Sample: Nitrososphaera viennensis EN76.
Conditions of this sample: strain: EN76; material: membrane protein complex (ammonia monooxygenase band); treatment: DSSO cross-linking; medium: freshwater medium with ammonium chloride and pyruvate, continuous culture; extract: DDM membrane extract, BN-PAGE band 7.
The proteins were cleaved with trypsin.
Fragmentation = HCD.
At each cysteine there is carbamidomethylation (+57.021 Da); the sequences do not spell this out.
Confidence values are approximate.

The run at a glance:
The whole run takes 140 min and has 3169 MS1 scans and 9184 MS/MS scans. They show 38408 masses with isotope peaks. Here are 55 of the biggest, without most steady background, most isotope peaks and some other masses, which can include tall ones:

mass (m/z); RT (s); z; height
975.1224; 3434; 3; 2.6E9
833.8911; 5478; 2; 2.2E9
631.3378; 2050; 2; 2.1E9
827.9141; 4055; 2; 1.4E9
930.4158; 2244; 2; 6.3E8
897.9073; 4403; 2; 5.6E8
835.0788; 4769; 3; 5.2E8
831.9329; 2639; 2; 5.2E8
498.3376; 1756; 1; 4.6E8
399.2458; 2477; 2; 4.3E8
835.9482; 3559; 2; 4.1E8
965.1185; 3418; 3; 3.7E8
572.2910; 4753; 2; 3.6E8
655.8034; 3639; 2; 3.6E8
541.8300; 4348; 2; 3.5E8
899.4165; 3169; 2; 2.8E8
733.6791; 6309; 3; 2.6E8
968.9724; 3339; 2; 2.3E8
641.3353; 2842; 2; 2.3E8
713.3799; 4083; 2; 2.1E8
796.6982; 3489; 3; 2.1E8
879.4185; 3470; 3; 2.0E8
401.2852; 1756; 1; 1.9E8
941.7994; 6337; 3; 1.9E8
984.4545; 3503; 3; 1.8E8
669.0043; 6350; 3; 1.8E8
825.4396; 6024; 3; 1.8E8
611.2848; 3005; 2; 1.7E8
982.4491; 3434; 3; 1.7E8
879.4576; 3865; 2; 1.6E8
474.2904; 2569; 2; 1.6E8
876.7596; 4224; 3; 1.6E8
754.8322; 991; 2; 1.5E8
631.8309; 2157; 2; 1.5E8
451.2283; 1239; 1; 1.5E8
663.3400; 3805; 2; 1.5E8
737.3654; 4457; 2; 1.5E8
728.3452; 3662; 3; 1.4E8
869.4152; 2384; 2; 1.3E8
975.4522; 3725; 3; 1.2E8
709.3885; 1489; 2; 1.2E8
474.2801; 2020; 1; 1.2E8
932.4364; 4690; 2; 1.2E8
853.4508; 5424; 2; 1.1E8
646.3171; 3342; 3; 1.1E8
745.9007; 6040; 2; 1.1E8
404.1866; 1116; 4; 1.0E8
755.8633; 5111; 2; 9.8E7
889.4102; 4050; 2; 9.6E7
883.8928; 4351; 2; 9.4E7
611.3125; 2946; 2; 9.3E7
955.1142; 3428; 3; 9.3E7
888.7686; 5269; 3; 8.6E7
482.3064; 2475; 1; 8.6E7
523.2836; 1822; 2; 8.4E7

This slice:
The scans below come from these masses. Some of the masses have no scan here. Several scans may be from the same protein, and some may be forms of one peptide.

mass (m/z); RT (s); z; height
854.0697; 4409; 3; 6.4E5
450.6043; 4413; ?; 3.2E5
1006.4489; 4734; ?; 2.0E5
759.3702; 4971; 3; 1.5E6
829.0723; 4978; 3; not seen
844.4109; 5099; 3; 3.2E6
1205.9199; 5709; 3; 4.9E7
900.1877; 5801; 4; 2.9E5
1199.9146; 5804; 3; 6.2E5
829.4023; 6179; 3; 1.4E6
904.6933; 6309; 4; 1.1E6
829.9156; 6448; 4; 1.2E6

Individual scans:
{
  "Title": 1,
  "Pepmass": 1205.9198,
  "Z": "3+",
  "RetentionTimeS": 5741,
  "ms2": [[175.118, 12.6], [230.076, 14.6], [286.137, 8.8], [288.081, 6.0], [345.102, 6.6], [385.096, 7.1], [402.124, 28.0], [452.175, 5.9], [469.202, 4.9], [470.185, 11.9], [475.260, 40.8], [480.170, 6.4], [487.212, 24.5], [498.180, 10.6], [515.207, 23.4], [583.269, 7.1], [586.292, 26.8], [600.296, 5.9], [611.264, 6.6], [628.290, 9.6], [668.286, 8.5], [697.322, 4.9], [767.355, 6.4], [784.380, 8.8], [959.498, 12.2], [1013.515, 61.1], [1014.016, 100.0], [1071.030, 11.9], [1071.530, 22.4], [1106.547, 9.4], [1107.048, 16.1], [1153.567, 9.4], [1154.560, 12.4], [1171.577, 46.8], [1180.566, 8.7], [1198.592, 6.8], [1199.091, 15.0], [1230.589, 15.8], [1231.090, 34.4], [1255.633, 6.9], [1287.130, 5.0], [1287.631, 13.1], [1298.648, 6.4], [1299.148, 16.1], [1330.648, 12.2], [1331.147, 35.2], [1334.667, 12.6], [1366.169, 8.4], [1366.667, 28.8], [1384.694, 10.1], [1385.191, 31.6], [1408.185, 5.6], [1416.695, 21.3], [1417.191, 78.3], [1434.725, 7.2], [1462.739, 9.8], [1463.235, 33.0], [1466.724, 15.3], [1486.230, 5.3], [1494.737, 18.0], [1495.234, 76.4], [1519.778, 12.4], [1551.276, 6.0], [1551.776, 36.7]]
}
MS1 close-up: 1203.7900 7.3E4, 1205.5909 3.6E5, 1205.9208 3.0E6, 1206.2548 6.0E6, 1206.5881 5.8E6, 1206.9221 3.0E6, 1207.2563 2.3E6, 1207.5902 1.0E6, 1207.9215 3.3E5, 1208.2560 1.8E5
Peptide candidates:
1. NDDGLLGVTASITM[Oxidation]AN[Deamidated]GIQLQVTDPDRNVDTAQR [98%]
Fragment matches: 175.118 y1+ | 230.076 b2+ | 286.137 int DGL | 288.081 int DDG | 345.102 b3+ | 385.096 b4-NH3+ | 402.124 b4+ | 475.260 y4+ | 487.212 a5+ | 498.180 b5-NH3+ | 515.207 b5+ | 586.292 y10++ | 600.296 a6+ | 611.264 b6-NH3+ | 628.290 b6+ | 668.286 b7-NH3+ | 697.322 int PDRNVD | 767.355 b8-NH3+ | 784.380 b8+ | 959.498 y8+ | 1013.515 y18++ | 1014.016 y18++ iso1 | 1071.030 y19++ | 1071.530 y19++ iso1 | 1106.547 y20++ | 1107.048 y20++ iso1 | 1153.567 y10-H2O+ | 1154.560 y10-NH3+ | 1171.577 y10+ | 1198.592 y22-CH4SO++ | 1199.091 y22-CH4SO++ iso1 | 1230.589 y22++ | 1231.090 y22++ iso1 | 1287.130 y23++ | 1287.631 y23++ iso1 | 1298.648 y24-CH4SO++ | 1299.148 y24-CH4SO++ iso1 | 1330.648 y24++ | 1331.147 y24++ iso1 | 1366.169 y25++ | 1384.694 y26-CH4SO++ | 1385.191 y26-CH4SO++ iso1 | 1408.185 y26-NH3++ | 1416.695 y26++ | 1462.739 y28-CH4SO++ | 1463.235 y28-CH4SO++ iso1 | 1486.230 y28-NH3++ | 1494.737 y28++ | 1551.276 y29++

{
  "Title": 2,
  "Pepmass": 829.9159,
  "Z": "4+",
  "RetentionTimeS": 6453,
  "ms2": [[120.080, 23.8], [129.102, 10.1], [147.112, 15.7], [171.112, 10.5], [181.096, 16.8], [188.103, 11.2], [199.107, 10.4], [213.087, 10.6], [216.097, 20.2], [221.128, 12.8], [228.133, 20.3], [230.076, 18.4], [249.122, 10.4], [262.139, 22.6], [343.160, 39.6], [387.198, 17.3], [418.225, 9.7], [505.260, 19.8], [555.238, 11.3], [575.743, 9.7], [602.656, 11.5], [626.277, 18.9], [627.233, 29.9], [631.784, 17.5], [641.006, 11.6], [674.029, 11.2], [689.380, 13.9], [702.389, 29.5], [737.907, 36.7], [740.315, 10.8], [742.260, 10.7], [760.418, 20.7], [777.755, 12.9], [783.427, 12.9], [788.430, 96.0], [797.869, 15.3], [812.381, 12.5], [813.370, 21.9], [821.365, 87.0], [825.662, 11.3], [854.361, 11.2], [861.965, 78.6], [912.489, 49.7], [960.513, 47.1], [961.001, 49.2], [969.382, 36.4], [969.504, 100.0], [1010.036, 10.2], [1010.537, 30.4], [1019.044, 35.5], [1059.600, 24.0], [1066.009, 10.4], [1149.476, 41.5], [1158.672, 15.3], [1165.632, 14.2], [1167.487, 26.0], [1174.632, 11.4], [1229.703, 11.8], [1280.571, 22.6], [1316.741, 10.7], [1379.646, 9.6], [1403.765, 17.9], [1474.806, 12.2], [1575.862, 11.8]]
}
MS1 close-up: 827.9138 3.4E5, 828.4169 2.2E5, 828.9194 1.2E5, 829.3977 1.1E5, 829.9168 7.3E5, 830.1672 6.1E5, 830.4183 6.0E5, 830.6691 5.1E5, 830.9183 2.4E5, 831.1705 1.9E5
Peptide candidates: no peptide assigned

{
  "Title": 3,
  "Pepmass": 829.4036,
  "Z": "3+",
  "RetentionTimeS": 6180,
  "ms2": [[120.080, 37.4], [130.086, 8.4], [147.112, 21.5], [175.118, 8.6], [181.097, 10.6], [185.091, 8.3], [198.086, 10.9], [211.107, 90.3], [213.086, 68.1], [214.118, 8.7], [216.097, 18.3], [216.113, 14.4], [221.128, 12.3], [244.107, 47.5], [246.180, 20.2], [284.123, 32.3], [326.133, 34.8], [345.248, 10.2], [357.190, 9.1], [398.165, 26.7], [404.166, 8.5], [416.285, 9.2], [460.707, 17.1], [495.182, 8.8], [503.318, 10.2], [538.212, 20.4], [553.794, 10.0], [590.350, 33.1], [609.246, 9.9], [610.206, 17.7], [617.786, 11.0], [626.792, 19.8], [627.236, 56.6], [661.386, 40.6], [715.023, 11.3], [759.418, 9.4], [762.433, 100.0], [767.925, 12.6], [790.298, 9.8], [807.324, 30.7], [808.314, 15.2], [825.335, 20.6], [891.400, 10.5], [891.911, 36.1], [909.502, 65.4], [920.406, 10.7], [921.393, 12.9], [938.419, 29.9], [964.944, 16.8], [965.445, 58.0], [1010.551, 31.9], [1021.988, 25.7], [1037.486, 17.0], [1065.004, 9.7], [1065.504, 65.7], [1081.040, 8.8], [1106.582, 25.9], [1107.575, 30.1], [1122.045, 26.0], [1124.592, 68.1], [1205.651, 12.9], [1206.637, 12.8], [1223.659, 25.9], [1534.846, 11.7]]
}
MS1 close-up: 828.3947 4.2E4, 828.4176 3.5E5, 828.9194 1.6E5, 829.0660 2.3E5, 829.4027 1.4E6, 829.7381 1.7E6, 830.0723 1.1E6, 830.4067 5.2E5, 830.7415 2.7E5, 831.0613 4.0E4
Peptide candidates:
1. IN[Ammonia-loss]DPDANNDPTLVNTFTASSAVVK [75%]
Fragment matches: 120.080 F immonium | 130.086 y1-NH3+ | 147.112 y1+ | 185.091 int DP-CO | 198.086 int NT-H2O | 211.107 b2+ | 213.086 int DP | 214.118 int VN | 216.097 int NT | 246.180 y2+ | 284.123 int PDA | 326.133 b3+ | 345.248 y3+ | 398.165 int PDAN | 416.285 y4+ | 503.318 y5+ | 538.212 b5+ | 553.794 y11-H2O++ | 590.350 y6+ | 609.246 b6+ | 627.236 int PDANND | 661.386 y7+ | 759.418 y15-NH3++ | 762.433 y8+ | 767.925 y15++ | 909.502 y9+ | 1010.551 y10+ | 1081.040 y21++ | 1106.582 y11-H2O+ | 1124.592 y11+ | 1205.651 y12-H2O+ | 1206.637 y12-NH3+ | 1223.659 y12+ | 1534.846 y15+

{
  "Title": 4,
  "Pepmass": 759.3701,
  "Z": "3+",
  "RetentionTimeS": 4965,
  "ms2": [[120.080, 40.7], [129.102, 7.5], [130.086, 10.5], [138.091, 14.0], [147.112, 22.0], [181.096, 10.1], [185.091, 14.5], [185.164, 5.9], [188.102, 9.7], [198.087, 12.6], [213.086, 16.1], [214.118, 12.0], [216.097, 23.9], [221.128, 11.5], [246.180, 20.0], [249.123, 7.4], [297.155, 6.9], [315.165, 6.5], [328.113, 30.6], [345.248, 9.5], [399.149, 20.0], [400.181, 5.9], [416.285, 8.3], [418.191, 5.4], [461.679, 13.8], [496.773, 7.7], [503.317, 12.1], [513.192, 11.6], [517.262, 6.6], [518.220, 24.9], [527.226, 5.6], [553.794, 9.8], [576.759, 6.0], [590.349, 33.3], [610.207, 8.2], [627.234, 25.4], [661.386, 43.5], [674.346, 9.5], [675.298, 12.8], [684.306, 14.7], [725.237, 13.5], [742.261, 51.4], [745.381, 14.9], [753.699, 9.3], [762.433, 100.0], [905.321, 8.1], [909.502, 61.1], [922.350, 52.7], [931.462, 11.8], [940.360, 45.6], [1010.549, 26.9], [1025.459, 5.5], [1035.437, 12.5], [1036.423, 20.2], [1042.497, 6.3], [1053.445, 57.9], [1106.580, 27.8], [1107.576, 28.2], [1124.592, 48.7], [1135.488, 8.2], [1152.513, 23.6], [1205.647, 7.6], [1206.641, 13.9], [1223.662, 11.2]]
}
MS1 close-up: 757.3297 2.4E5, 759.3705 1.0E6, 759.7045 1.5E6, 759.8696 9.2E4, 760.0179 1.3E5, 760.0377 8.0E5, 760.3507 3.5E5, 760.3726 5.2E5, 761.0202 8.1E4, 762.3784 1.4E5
Peptide candidates:
1. DPDANNDPTLVNTFTASSAVVK [75%]
2. PDDANNDPTLVNTFTASSAVVK [25%]
Fragment matches for the leading candidate: 120.080 F immonium | 129.102 y1-H2O+ | 130.086 y1-NH3+ | 147.112 y1+ | 185.091 a2+ | 188.102 int NT-CO | 198.087 int NT-H2O | 213.086 b2+ | 214.118 int VN | 216.097 int NT | 221.128 int TF-CO | 246.180 y2+ | 249.123 int TF | 297.155 int VNT-H2O | 315.165 int VNT | 328.113 b3+ | 345.248 y3+ | 399.149 b4+ | 416.285 y4+ | 496.773 y10-H2O++ | 503.317 y5+ | 513.192 b5+ | 553.794 y11-H2O++ | 590.349 y6+ | 610.207 b6-NH3+ | 627.234 b6+ | 661.386 y7+ | 725.237 b7-NH3+ | 742.261 b7+ | 753.699 precursor-NH3+++ | 762.433 y8+ | 909.502 y9+ | 922.350 b9-H2O+ | 940.360 b9+ | 1010.549 y10+ | 1035.437 b10-H2O+ | 1036.423 b10-NH3+ | 1053.445 b10+ | 1106.580 y11-H2O+ | 1107.576 y11-H2O+ iso1 | 1124.592 y11+ | 1135.488 b11-NH3+ | 1152.513 b11+ | 1205.647 y12-H2O+ | 1206.641 y12-NH3+ | 1223.662 y12+

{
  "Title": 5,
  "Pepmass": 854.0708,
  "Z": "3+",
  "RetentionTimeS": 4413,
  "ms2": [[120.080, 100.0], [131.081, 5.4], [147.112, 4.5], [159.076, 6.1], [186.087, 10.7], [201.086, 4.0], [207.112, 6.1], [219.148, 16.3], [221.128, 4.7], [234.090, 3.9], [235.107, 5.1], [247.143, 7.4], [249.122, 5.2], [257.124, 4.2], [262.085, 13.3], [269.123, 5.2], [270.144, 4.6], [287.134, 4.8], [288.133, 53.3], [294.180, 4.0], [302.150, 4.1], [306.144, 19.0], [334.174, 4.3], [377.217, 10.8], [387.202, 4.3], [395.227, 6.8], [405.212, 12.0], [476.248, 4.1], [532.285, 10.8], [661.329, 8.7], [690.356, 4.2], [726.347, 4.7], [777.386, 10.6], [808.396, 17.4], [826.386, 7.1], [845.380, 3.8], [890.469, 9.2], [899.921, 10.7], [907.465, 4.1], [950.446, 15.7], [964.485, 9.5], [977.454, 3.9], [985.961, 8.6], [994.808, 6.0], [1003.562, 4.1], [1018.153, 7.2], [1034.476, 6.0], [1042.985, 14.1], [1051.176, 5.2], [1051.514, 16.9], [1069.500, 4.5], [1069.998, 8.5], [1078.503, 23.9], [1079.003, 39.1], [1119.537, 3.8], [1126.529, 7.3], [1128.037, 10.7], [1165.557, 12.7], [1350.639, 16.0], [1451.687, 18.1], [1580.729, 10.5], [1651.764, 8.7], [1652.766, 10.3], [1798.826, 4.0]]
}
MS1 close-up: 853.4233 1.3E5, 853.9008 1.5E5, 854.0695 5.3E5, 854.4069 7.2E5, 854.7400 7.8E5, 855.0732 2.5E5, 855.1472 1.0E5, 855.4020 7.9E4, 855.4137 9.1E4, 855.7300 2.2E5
Peptide candidates:
1. ASFVANATFAETGQNSGVFEHTFK [99%]
Fragment matches: 120.080 F immonium | 131.081 a2+ | 147.112 y1+ | 159.076 b2+ | 186.087 int AN | 201.086 int AE | 207.112 int SF-CO | 219.148 int FV-CO | 221.128 int TF-CO | 235.107 int SF | 247.143 int FV | 249.122 int TF | 257.124 int ANA | 269.123 int NAT-H2O | 287.134 int NAT | 288.133 b3-H2O+ | 294.180 y2+ | 306.144 b3+ | 334.174 int SFV | 377.217 y3-H2O+ | 387.202 b4-H2O+ | 395.227 y3+ | 405.212 b4+ | 476.248 b5+ | 532.285 y4+ | 661.329 b7+ | 726.347 y13++ | 808.396 y6+ | 826.386 y15++ | 899.921 y16++ | 907.465 y7+ | 950.446 y17++ | 964.485 y8+ | 977.454 y18-NH3++ | 985.961 y18++ | 1042.985 y19++ | 1051.514 y9+ | 1069.500 y20-H2O++ | 1069.998 y20-NH3++ | 1078.503 y20++ | 1079.003 y20++ iso1 | 1128.037 y21++ | 1165.557 y10+ | 1350.639 y12+ | 1451.687 y13+ | 1580.729 y14+ | 1651.764 y15+ | 1652.766 y15+ iso1 | 1798.826 y16+

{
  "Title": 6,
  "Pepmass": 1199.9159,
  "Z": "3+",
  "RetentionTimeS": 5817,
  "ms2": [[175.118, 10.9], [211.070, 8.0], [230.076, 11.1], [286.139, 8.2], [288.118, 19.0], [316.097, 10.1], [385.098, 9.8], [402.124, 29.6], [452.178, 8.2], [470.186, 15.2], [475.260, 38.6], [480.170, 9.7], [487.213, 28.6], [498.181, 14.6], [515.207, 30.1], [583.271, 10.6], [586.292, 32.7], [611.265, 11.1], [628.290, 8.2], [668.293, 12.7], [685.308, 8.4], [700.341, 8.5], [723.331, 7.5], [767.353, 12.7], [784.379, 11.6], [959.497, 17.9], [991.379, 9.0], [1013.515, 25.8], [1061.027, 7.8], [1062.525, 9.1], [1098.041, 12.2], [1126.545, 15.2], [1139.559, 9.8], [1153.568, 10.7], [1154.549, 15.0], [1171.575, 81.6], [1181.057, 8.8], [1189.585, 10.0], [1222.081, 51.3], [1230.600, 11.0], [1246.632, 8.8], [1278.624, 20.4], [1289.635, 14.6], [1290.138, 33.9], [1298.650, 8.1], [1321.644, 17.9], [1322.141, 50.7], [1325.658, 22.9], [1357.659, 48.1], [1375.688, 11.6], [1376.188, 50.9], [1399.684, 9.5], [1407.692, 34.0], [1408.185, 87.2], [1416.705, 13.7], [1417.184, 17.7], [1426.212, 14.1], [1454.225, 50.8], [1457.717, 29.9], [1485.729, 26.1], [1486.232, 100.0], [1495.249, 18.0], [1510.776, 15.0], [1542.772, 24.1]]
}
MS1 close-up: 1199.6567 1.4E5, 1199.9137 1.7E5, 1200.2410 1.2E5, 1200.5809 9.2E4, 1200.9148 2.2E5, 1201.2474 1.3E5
Peptide candidates:
1. NDDGLLGVTASITM[Oxidation]AN[Ammonia-loss]GIQLQVTDPDRNVDTAQR [35%]
Fragment matches: 175.118 y1+ | 230.076 b2+ | 286.139 int DGL | 288.118 int DTA | 316.097 int M[Oxidation]AN[Ammonia-loss] | 385.098 b4-NH3+ | 402.124 b4+ | 475.260 y4+ | 487.213 a5+ | 498.181 b5-NH3+ | 515.207 b5+ | 586.292 y10++ | 611.265 b6-NH3+ | 628.290 b6+ | 685.308 b7+ | 767.353 b8-NH3+ | 784.379 b8+ | 959.497 y8+ | 1013.515 y18++ | 1139.559 b12-NH3+ | 1153.568 y10-H2O+ | 1154.549 y10-NH3+ | 1171.575 y10+ | 1289.635 y24-CH4SO++ | 1290.138 y24-CH4SO++ iso1 | 1321.644 y24++ | 1322.141 y24++ iso1 | 1375.688 y26-CH4SO++ | 1407.692 y26++ | 1408.185 y26++ iso1 | 1485.729 y28++

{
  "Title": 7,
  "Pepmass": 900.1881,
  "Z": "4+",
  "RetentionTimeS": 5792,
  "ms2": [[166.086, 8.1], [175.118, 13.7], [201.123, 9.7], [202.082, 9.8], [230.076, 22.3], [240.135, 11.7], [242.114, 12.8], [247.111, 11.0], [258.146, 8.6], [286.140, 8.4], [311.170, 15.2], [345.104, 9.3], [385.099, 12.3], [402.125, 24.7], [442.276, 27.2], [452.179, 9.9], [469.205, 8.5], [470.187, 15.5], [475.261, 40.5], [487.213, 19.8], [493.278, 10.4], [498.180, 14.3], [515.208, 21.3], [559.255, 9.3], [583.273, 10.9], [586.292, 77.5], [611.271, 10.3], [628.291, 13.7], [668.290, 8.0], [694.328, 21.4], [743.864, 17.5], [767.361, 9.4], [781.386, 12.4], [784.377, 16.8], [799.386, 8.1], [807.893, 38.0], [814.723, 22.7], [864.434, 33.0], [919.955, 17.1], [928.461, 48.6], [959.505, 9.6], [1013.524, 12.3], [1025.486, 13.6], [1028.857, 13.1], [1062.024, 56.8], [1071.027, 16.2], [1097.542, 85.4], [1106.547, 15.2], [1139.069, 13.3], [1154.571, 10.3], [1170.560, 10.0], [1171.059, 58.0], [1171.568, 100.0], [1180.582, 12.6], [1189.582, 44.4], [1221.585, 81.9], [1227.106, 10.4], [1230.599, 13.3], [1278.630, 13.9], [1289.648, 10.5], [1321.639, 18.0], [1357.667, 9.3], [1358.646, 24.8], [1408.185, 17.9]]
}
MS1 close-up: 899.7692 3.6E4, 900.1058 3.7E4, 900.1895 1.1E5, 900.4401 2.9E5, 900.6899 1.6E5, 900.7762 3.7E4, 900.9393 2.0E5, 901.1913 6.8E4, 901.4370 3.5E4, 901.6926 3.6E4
Relative to scan 1, this peptide measures about 18.01 Da lighter. The peaks in common include that scan's b6+, b8+, y1+, y4+, y8+, y10+, y10++ and y18++. Shifted by that mass, divided by the ion's charge: that scan's y19++ to 1062.024, y20++ to 1097.542, y22++ to 1221.585, y24++ to 1321.639.
Peptide candidates:
1. NDDGLLGVTASITM[Oxidation]AN[Ammonia-loss]GIQLQVTDPDRNVDTAQR [75%]
Fragment matches: 175.118 y1+ | 201.123 int VT | 202.082 a2+ | 230.076 b2+ | 240.135 int GVT-H2O | 258.146 int GVT | 286.140 int DGL | 345.104 b3+ | 385.099 b4-NH3+ | 402.125 b4+ | 475.261 y4+ | 487.213 a5+ | 498.180 b5-NH3+ | 515.208 b5+ | 586.292 y10++ | 611.271 b6-NH3+ | 628.291 b6+ | 668.290 b7-NH3+ | 694.328 y12++ | 743.864 y13++ | 767.361 b8-NH3+ | 784.377 b8+ | 799.386 y14-NH3++ | 807.893 y14++ | 814.723 y22+++ | 864.434 y15++ | 919.955 y16-NH3++ | 928.461 y16++ | 959.505 y8+ | 1013.524 y18++ | 1025.486 b11-H2O+ | 1062.024 y19++ | 1097.542 y20++ | 1171.059 y21++ | 1171.568 y10+ | 1189.582 y22-CH4SO++ | 1221.585 y22++ | 1289.648 y24-CH4SO++ | 1321.639 y24++

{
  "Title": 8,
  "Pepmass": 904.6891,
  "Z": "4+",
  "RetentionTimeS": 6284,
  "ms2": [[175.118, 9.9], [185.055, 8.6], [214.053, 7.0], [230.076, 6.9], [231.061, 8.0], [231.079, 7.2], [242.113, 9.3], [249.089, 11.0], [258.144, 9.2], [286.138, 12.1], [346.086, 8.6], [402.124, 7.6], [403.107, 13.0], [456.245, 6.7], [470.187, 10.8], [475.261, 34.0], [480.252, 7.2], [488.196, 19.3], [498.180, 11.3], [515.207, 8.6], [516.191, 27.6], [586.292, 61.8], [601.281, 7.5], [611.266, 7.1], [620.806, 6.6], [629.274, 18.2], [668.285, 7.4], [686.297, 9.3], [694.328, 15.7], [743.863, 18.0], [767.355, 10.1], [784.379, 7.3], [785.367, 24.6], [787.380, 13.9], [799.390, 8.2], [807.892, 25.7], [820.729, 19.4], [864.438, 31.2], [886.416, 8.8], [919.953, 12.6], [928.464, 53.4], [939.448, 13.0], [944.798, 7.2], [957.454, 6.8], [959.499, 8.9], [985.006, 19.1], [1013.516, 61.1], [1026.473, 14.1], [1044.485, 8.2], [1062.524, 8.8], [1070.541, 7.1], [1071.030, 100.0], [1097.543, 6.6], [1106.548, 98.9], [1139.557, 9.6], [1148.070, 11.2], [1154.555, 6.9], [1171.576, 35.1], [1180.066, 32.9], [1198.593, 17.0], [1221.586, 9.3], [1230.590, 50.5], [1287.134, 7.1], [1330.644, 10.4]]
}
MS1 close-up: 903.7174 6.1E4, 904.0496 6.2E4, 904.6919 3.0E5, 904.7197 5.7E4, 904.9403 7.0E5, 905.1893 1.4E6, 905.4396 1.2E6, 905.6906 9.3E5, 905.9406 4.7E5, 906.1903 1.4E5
Same neutral mass as scan 1, in a different charge state, but 9 min later. Recurring here: scan 1's y10+, y10++, y18++, y19++, y20++, y22++, y23++ and y24++.
Peptide candidates:
1. NDDGLLGVTASITM[Oxidation]AN[Deamidated]GIQLQVTDPDRNVDTAQR [75%]
2. N[Deamidated]DDGLLGVTASITM[Oxidation]ANGIQLQVTDPDRNVDTAQR [25%]
Fragment matches for the leading candidate: 175.118 y1+ | 230.076 b2+ | 231.061 int DD | 231.079 int TM[Oxidation]-H2O | 249.089 int TM[Oxidation] | 258.144 int GVT | 286.138 int DGL | 402.124 b4+ | 475.261 y4+ | 480.252 y8++ | 498.180 b5-NH3+ | 515.207 b5+ | 586.292 y10++ | 611.266 b6-NH3+ | 668.285 b7-NH3+ | 694.328 y12++ | 743.863 y13++ | 767.355 b8-NH3+ | 784.379 b8+ | 807.892 y14++ | 820.729 y22+++ | 864.438 y15++ | 919.953 y16-NH3++ | 928.464 y16++ | 944.798 y26+++ | 959.499 y8+ | 985.006 y17++ | 1013.516 y18++ | 1026.473 b11-NH3+ | 1062.524 y19-NH3++ | 1071.030 y19++ | 1097.543 y20-H2O++ | 1106.548 y20++ | 1139.557 b12-NH3+ | 1148.070 y21-CH4SO++ | 1154.555 y10-NH3+ | 1171.576 y10+ | 1180.066 y21++ | 1198.593 y22-CH4SO++ | 1221.586 y22-H2O++ | 1230.590 y22++ | 1287.134 y23++ | 1330.644 y24++

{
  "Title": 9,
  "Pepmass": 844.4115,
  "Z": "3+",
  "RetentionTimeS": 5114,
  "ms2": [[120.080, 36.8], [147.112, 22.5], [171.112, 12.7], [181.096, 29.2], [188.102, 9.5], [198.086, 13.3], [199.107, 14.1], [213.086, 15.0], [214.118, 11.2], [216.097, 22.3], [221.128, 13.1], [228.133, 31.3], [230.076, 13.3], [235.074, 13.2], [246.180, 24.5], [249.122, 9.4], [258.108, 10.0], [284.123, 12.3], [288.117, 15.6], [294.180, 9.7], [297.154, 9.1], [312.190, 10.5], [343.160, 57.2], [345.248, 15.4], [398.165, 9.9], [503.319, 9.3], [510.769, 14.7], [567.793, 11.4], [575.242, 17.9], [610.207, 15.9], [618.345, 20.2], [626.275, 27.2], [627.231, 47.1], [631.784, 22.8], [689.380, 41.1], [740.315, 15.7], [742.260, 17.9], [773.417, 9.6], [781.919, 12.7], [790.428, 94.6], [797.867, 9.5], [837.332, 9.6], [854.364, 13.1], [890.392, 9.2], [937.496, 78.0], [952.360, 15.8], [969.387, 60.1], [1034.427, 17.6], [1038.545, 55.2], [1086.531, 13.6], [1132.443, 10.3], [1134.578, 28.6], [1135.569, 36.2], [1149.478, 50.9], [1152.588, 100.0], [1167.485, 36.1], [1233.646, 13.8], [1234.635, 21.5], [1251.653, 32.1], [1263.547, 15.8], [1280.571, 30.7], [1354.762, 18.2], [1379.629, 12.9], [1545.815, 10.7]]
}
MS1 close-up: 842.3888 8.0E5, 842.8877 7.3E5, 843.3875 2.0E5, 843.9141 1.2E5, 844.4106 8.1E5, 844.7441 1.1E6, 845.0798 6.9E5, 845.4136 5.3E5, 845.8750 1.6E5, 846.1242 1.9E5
Peptide candidates:
1. INDPDANNDPTLVNTFTAS[Formyl]SAVVK [85%]
2. INDPDANNDPTLVNTFTASS[Formyl]AVVK [5%]
Fragment matches for the leading candidate: 120.080 F immonium | 147.112 y1+ | 171.112 int AV | 181.096 int PT-H2O | 188.102 int NT-CO | 198.086 int NT-H2O | 199.107 int PT | 213.086 int DP | 214.118 int VN | 216.097 int NT | 221.128 int TF-CO | 228.133 b2+ | 230.076 int ND | 246.180 y2+ | 249.122 int TF | 284.123 int PDA | 288.117 int TAS[Formyl] | 294.180 int PTL-H2O | 312.190 int PTL | 343.160 b3+ | 345.248 y3+ | 398.165 int PDAN | 503.319 y5+ | 510.769 y10-H2O++ | 567.793 y11-H2O++ | 618.345 y6+ | 626.275 b6+ | 627.231 int PDANND | 689.380 y7+ | 740.315 b7+ | 781.919 y15++ | 790.428 y8+ | 837.332 b8-NH3+ | 854.364 b8+ | 937.496 y9+ | 952.360 b9-NH3+ | 969.387 b9+ | 1038.545 y10+ | 1086.531 y21-NH3++ | 1134.578 y11-H2O+ | 1135.569 y11-NH3+ | 1149.478 b11-H2O+ | 1152.588 y11+ | 1167.485 b11+ | 1233.646 y12-H2O+ | 1234.635 y12-NH3+ | 1251.653 y12+ | 1263.547 b12-NH3+ | 1280.571 b12+ | 1379.629 b13+ | 1545.815 y15-NH3+

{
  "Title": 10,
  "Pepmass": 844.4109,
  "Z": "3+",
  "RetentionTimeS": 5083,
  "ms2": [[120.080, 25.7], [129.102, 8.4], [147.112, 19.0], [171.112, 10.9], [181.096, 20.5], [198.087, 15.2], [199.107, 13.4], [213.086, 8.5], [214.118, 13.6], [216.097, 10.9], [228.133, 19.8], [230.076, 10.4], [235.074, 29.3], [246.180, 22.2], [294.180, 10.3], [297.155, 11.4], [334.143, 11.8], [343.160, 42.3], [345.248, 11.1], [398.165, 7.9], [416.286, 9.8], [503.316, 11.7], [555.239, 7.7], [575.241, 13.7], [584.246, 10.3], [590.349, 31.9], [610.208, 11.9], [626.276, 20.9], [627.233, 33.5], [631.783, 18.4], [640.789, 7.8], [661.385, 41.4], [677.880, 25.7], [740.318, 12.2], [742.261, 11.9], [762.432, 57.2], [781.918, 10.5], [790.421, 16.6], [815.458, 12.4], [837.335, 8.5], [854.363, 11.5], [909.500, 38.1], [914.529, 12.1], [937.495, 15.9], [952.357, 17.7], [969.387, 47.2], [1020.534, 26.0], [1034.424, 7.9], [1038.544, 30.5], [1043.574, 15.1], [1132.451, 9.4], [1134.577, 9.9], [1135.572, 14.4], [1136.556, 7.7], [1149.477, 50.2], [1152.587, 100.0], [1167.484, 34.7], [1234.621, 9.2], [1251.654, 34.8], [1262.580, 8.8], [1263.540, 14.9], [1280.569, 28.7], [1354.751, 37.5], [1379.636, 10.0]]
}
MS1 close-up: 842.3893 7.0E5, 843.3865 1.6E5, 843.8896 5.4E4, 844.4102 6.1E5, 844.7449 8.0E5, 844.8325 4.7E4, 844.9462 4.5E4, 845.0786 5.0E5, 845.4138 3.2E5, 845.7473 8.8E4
The same precursor as scan 9. A modification may sit on another residue here, which would move the fragments between the two sites. Shared peaks include scan 9's y1+, y2+, y3+, y5+, y10+, y11+, y12+ and y15++.
Peptide candidates:
1. INDPDANNDPTLVNT[Formyl]FTASSAVVK [85%]
2. INDPDANNDPTLVNTFT[Formyl]ASSAVVK [5%]
Fragment matches for the leading candidate: 120.080 F immonium | 129.102 y1-H2O+ | 147.112 y1+ | 171.112 int AV | 181.096 int PT-H2O | 199.107 int PT | 213.086 int DP | 214.118 int VN | 228.133 b2+ | 230.076 int ND | 246.180 y2+ | 343.160 b3+ | 345.248 y3+ | 398.165 int PDAN | 416.286 y4+ | 503.316 y5+ | 555.239 b5+ | 590.349 y6+ | 626.276 b6+ | 627.233 int PDANND | 661.385 y7+ | 740.318 b7+ | 762.432 y8+ | 781.918 y15++ | 837.335 b8-NH3+ | 854.363 b8+ | 909.500 y9+ | 952.357 b9-NH3+ | 969.387 b9+ | 1020.534 y10-H2O+ | 1038.544 y10+ | 1134.577 y11-H2O+ | 1149.477 b11-H2O+ | 1152.587 y11+ | 1167.484 b11+ | 1234.621 y12-NH3+ | 1251.654 y12+ | 1263.540 b12-NH3+ | 1280.569 b12+ | 1379.636 b13+

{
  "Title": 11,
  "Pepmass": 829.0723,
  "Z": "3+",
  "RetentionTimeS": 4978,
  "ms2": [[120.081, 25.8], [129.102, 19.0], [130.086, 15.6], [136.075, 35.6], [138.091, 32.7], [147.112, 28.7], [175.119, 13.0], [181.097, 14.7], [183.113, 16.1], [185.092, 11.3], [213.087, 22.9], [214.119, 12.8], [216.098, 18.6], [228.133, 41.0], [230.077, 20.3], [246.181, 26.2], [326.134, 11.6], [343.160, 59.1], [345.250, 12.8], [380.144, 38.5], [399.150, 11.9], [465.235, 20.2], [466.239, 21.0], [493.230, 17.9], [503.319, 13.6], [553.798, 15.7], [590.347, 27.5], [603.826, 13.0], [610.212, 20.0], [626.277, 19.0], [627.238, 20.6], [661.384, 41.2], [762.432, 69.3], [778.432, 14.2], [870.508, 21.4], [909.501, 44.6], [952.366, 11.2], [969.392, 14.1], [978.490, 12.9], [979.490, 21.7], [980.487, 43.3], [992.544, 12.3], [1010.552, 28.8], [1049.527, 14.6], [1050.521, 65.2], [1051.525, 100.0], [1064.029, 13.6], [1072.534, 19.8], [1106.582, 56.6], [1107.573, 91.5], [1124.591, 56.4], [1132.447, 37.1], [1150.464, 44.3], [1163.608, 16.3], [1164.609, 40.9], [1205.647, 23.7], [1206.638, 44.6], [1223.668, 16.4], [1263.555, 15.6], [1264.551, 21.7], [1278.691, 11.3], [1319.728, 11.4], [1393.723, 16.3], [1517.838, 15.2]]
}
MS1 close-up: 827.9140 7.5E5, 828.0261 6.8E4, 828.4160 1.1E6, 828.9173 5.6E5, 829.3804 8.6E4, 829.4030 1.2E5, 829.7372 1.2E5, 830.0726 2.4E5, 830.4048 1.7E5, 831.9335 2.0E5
Peptide candidates: no confident match

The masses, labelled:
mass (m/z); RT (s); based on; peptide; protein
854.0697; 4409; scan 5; ASFVANATFAETGQNSGVFEHTFK; Uncharacterized protein (A0A060HS03)
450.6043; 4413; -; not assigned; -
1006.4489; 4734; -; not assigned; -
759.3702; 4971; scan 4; DPDANNDPTLVNTFTASSAVVK (uncertain); Uncharacterized protein (A0A060HS03), if the peptide is right
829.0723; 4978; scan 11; not assigned; -
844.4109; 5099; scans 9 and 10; INDPDANNDPTLVNTFTAS[Formyl]SAVVK (site uncertain); Uncharacterized protein (A0A060HS03)
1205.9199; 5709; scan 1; NDDGLLGVTASITM[Oxidation]AN[Deamidated]GIQLQVTDPDRNVDTAQR; Uncharacterized protein (A0A060HS03)
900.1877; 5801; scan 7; NDDGLLGVTASITM[Oxidation]AN[Ammonia-loss]GIQLQVTDPDRNVDTAQR (uncertain); Uncharacterized protein (A0A060HS03), if the peptide is right
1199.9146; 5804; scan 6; NDDGLLGVTASITM[Oxidation]AN[Ammonia-loss]GIQLQVTDPDRNVDTAQR (only a guess); Uncharacterized protein (A0A060HS03), if the peptide is right
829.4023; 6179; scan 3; IN[Ammonia-loss]DPDANNDPTLVNTFTASSAVVK (uncertain); Uncharacterized protein (A0A060HS03), if the peptide is right
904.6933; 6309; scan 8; NDDGLLGVTASITM[Oxidation]AN[Deamidated]GIQLQVTDPDRNVDTAQR (site uncertain); Uncharacterized protein (A0A060HS03)
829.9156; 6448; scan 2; not assigned; -

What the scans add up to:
- Scans 1, 5, 8, 9 and 10: 3 peptides of Uncharacterized protein (NVIE_016740, A0A060HS03). These scans cover residues 212-235, 244-267 and 328-361 of its 1202 residues. Scans 3, 4, 6 and 7 may belong here too.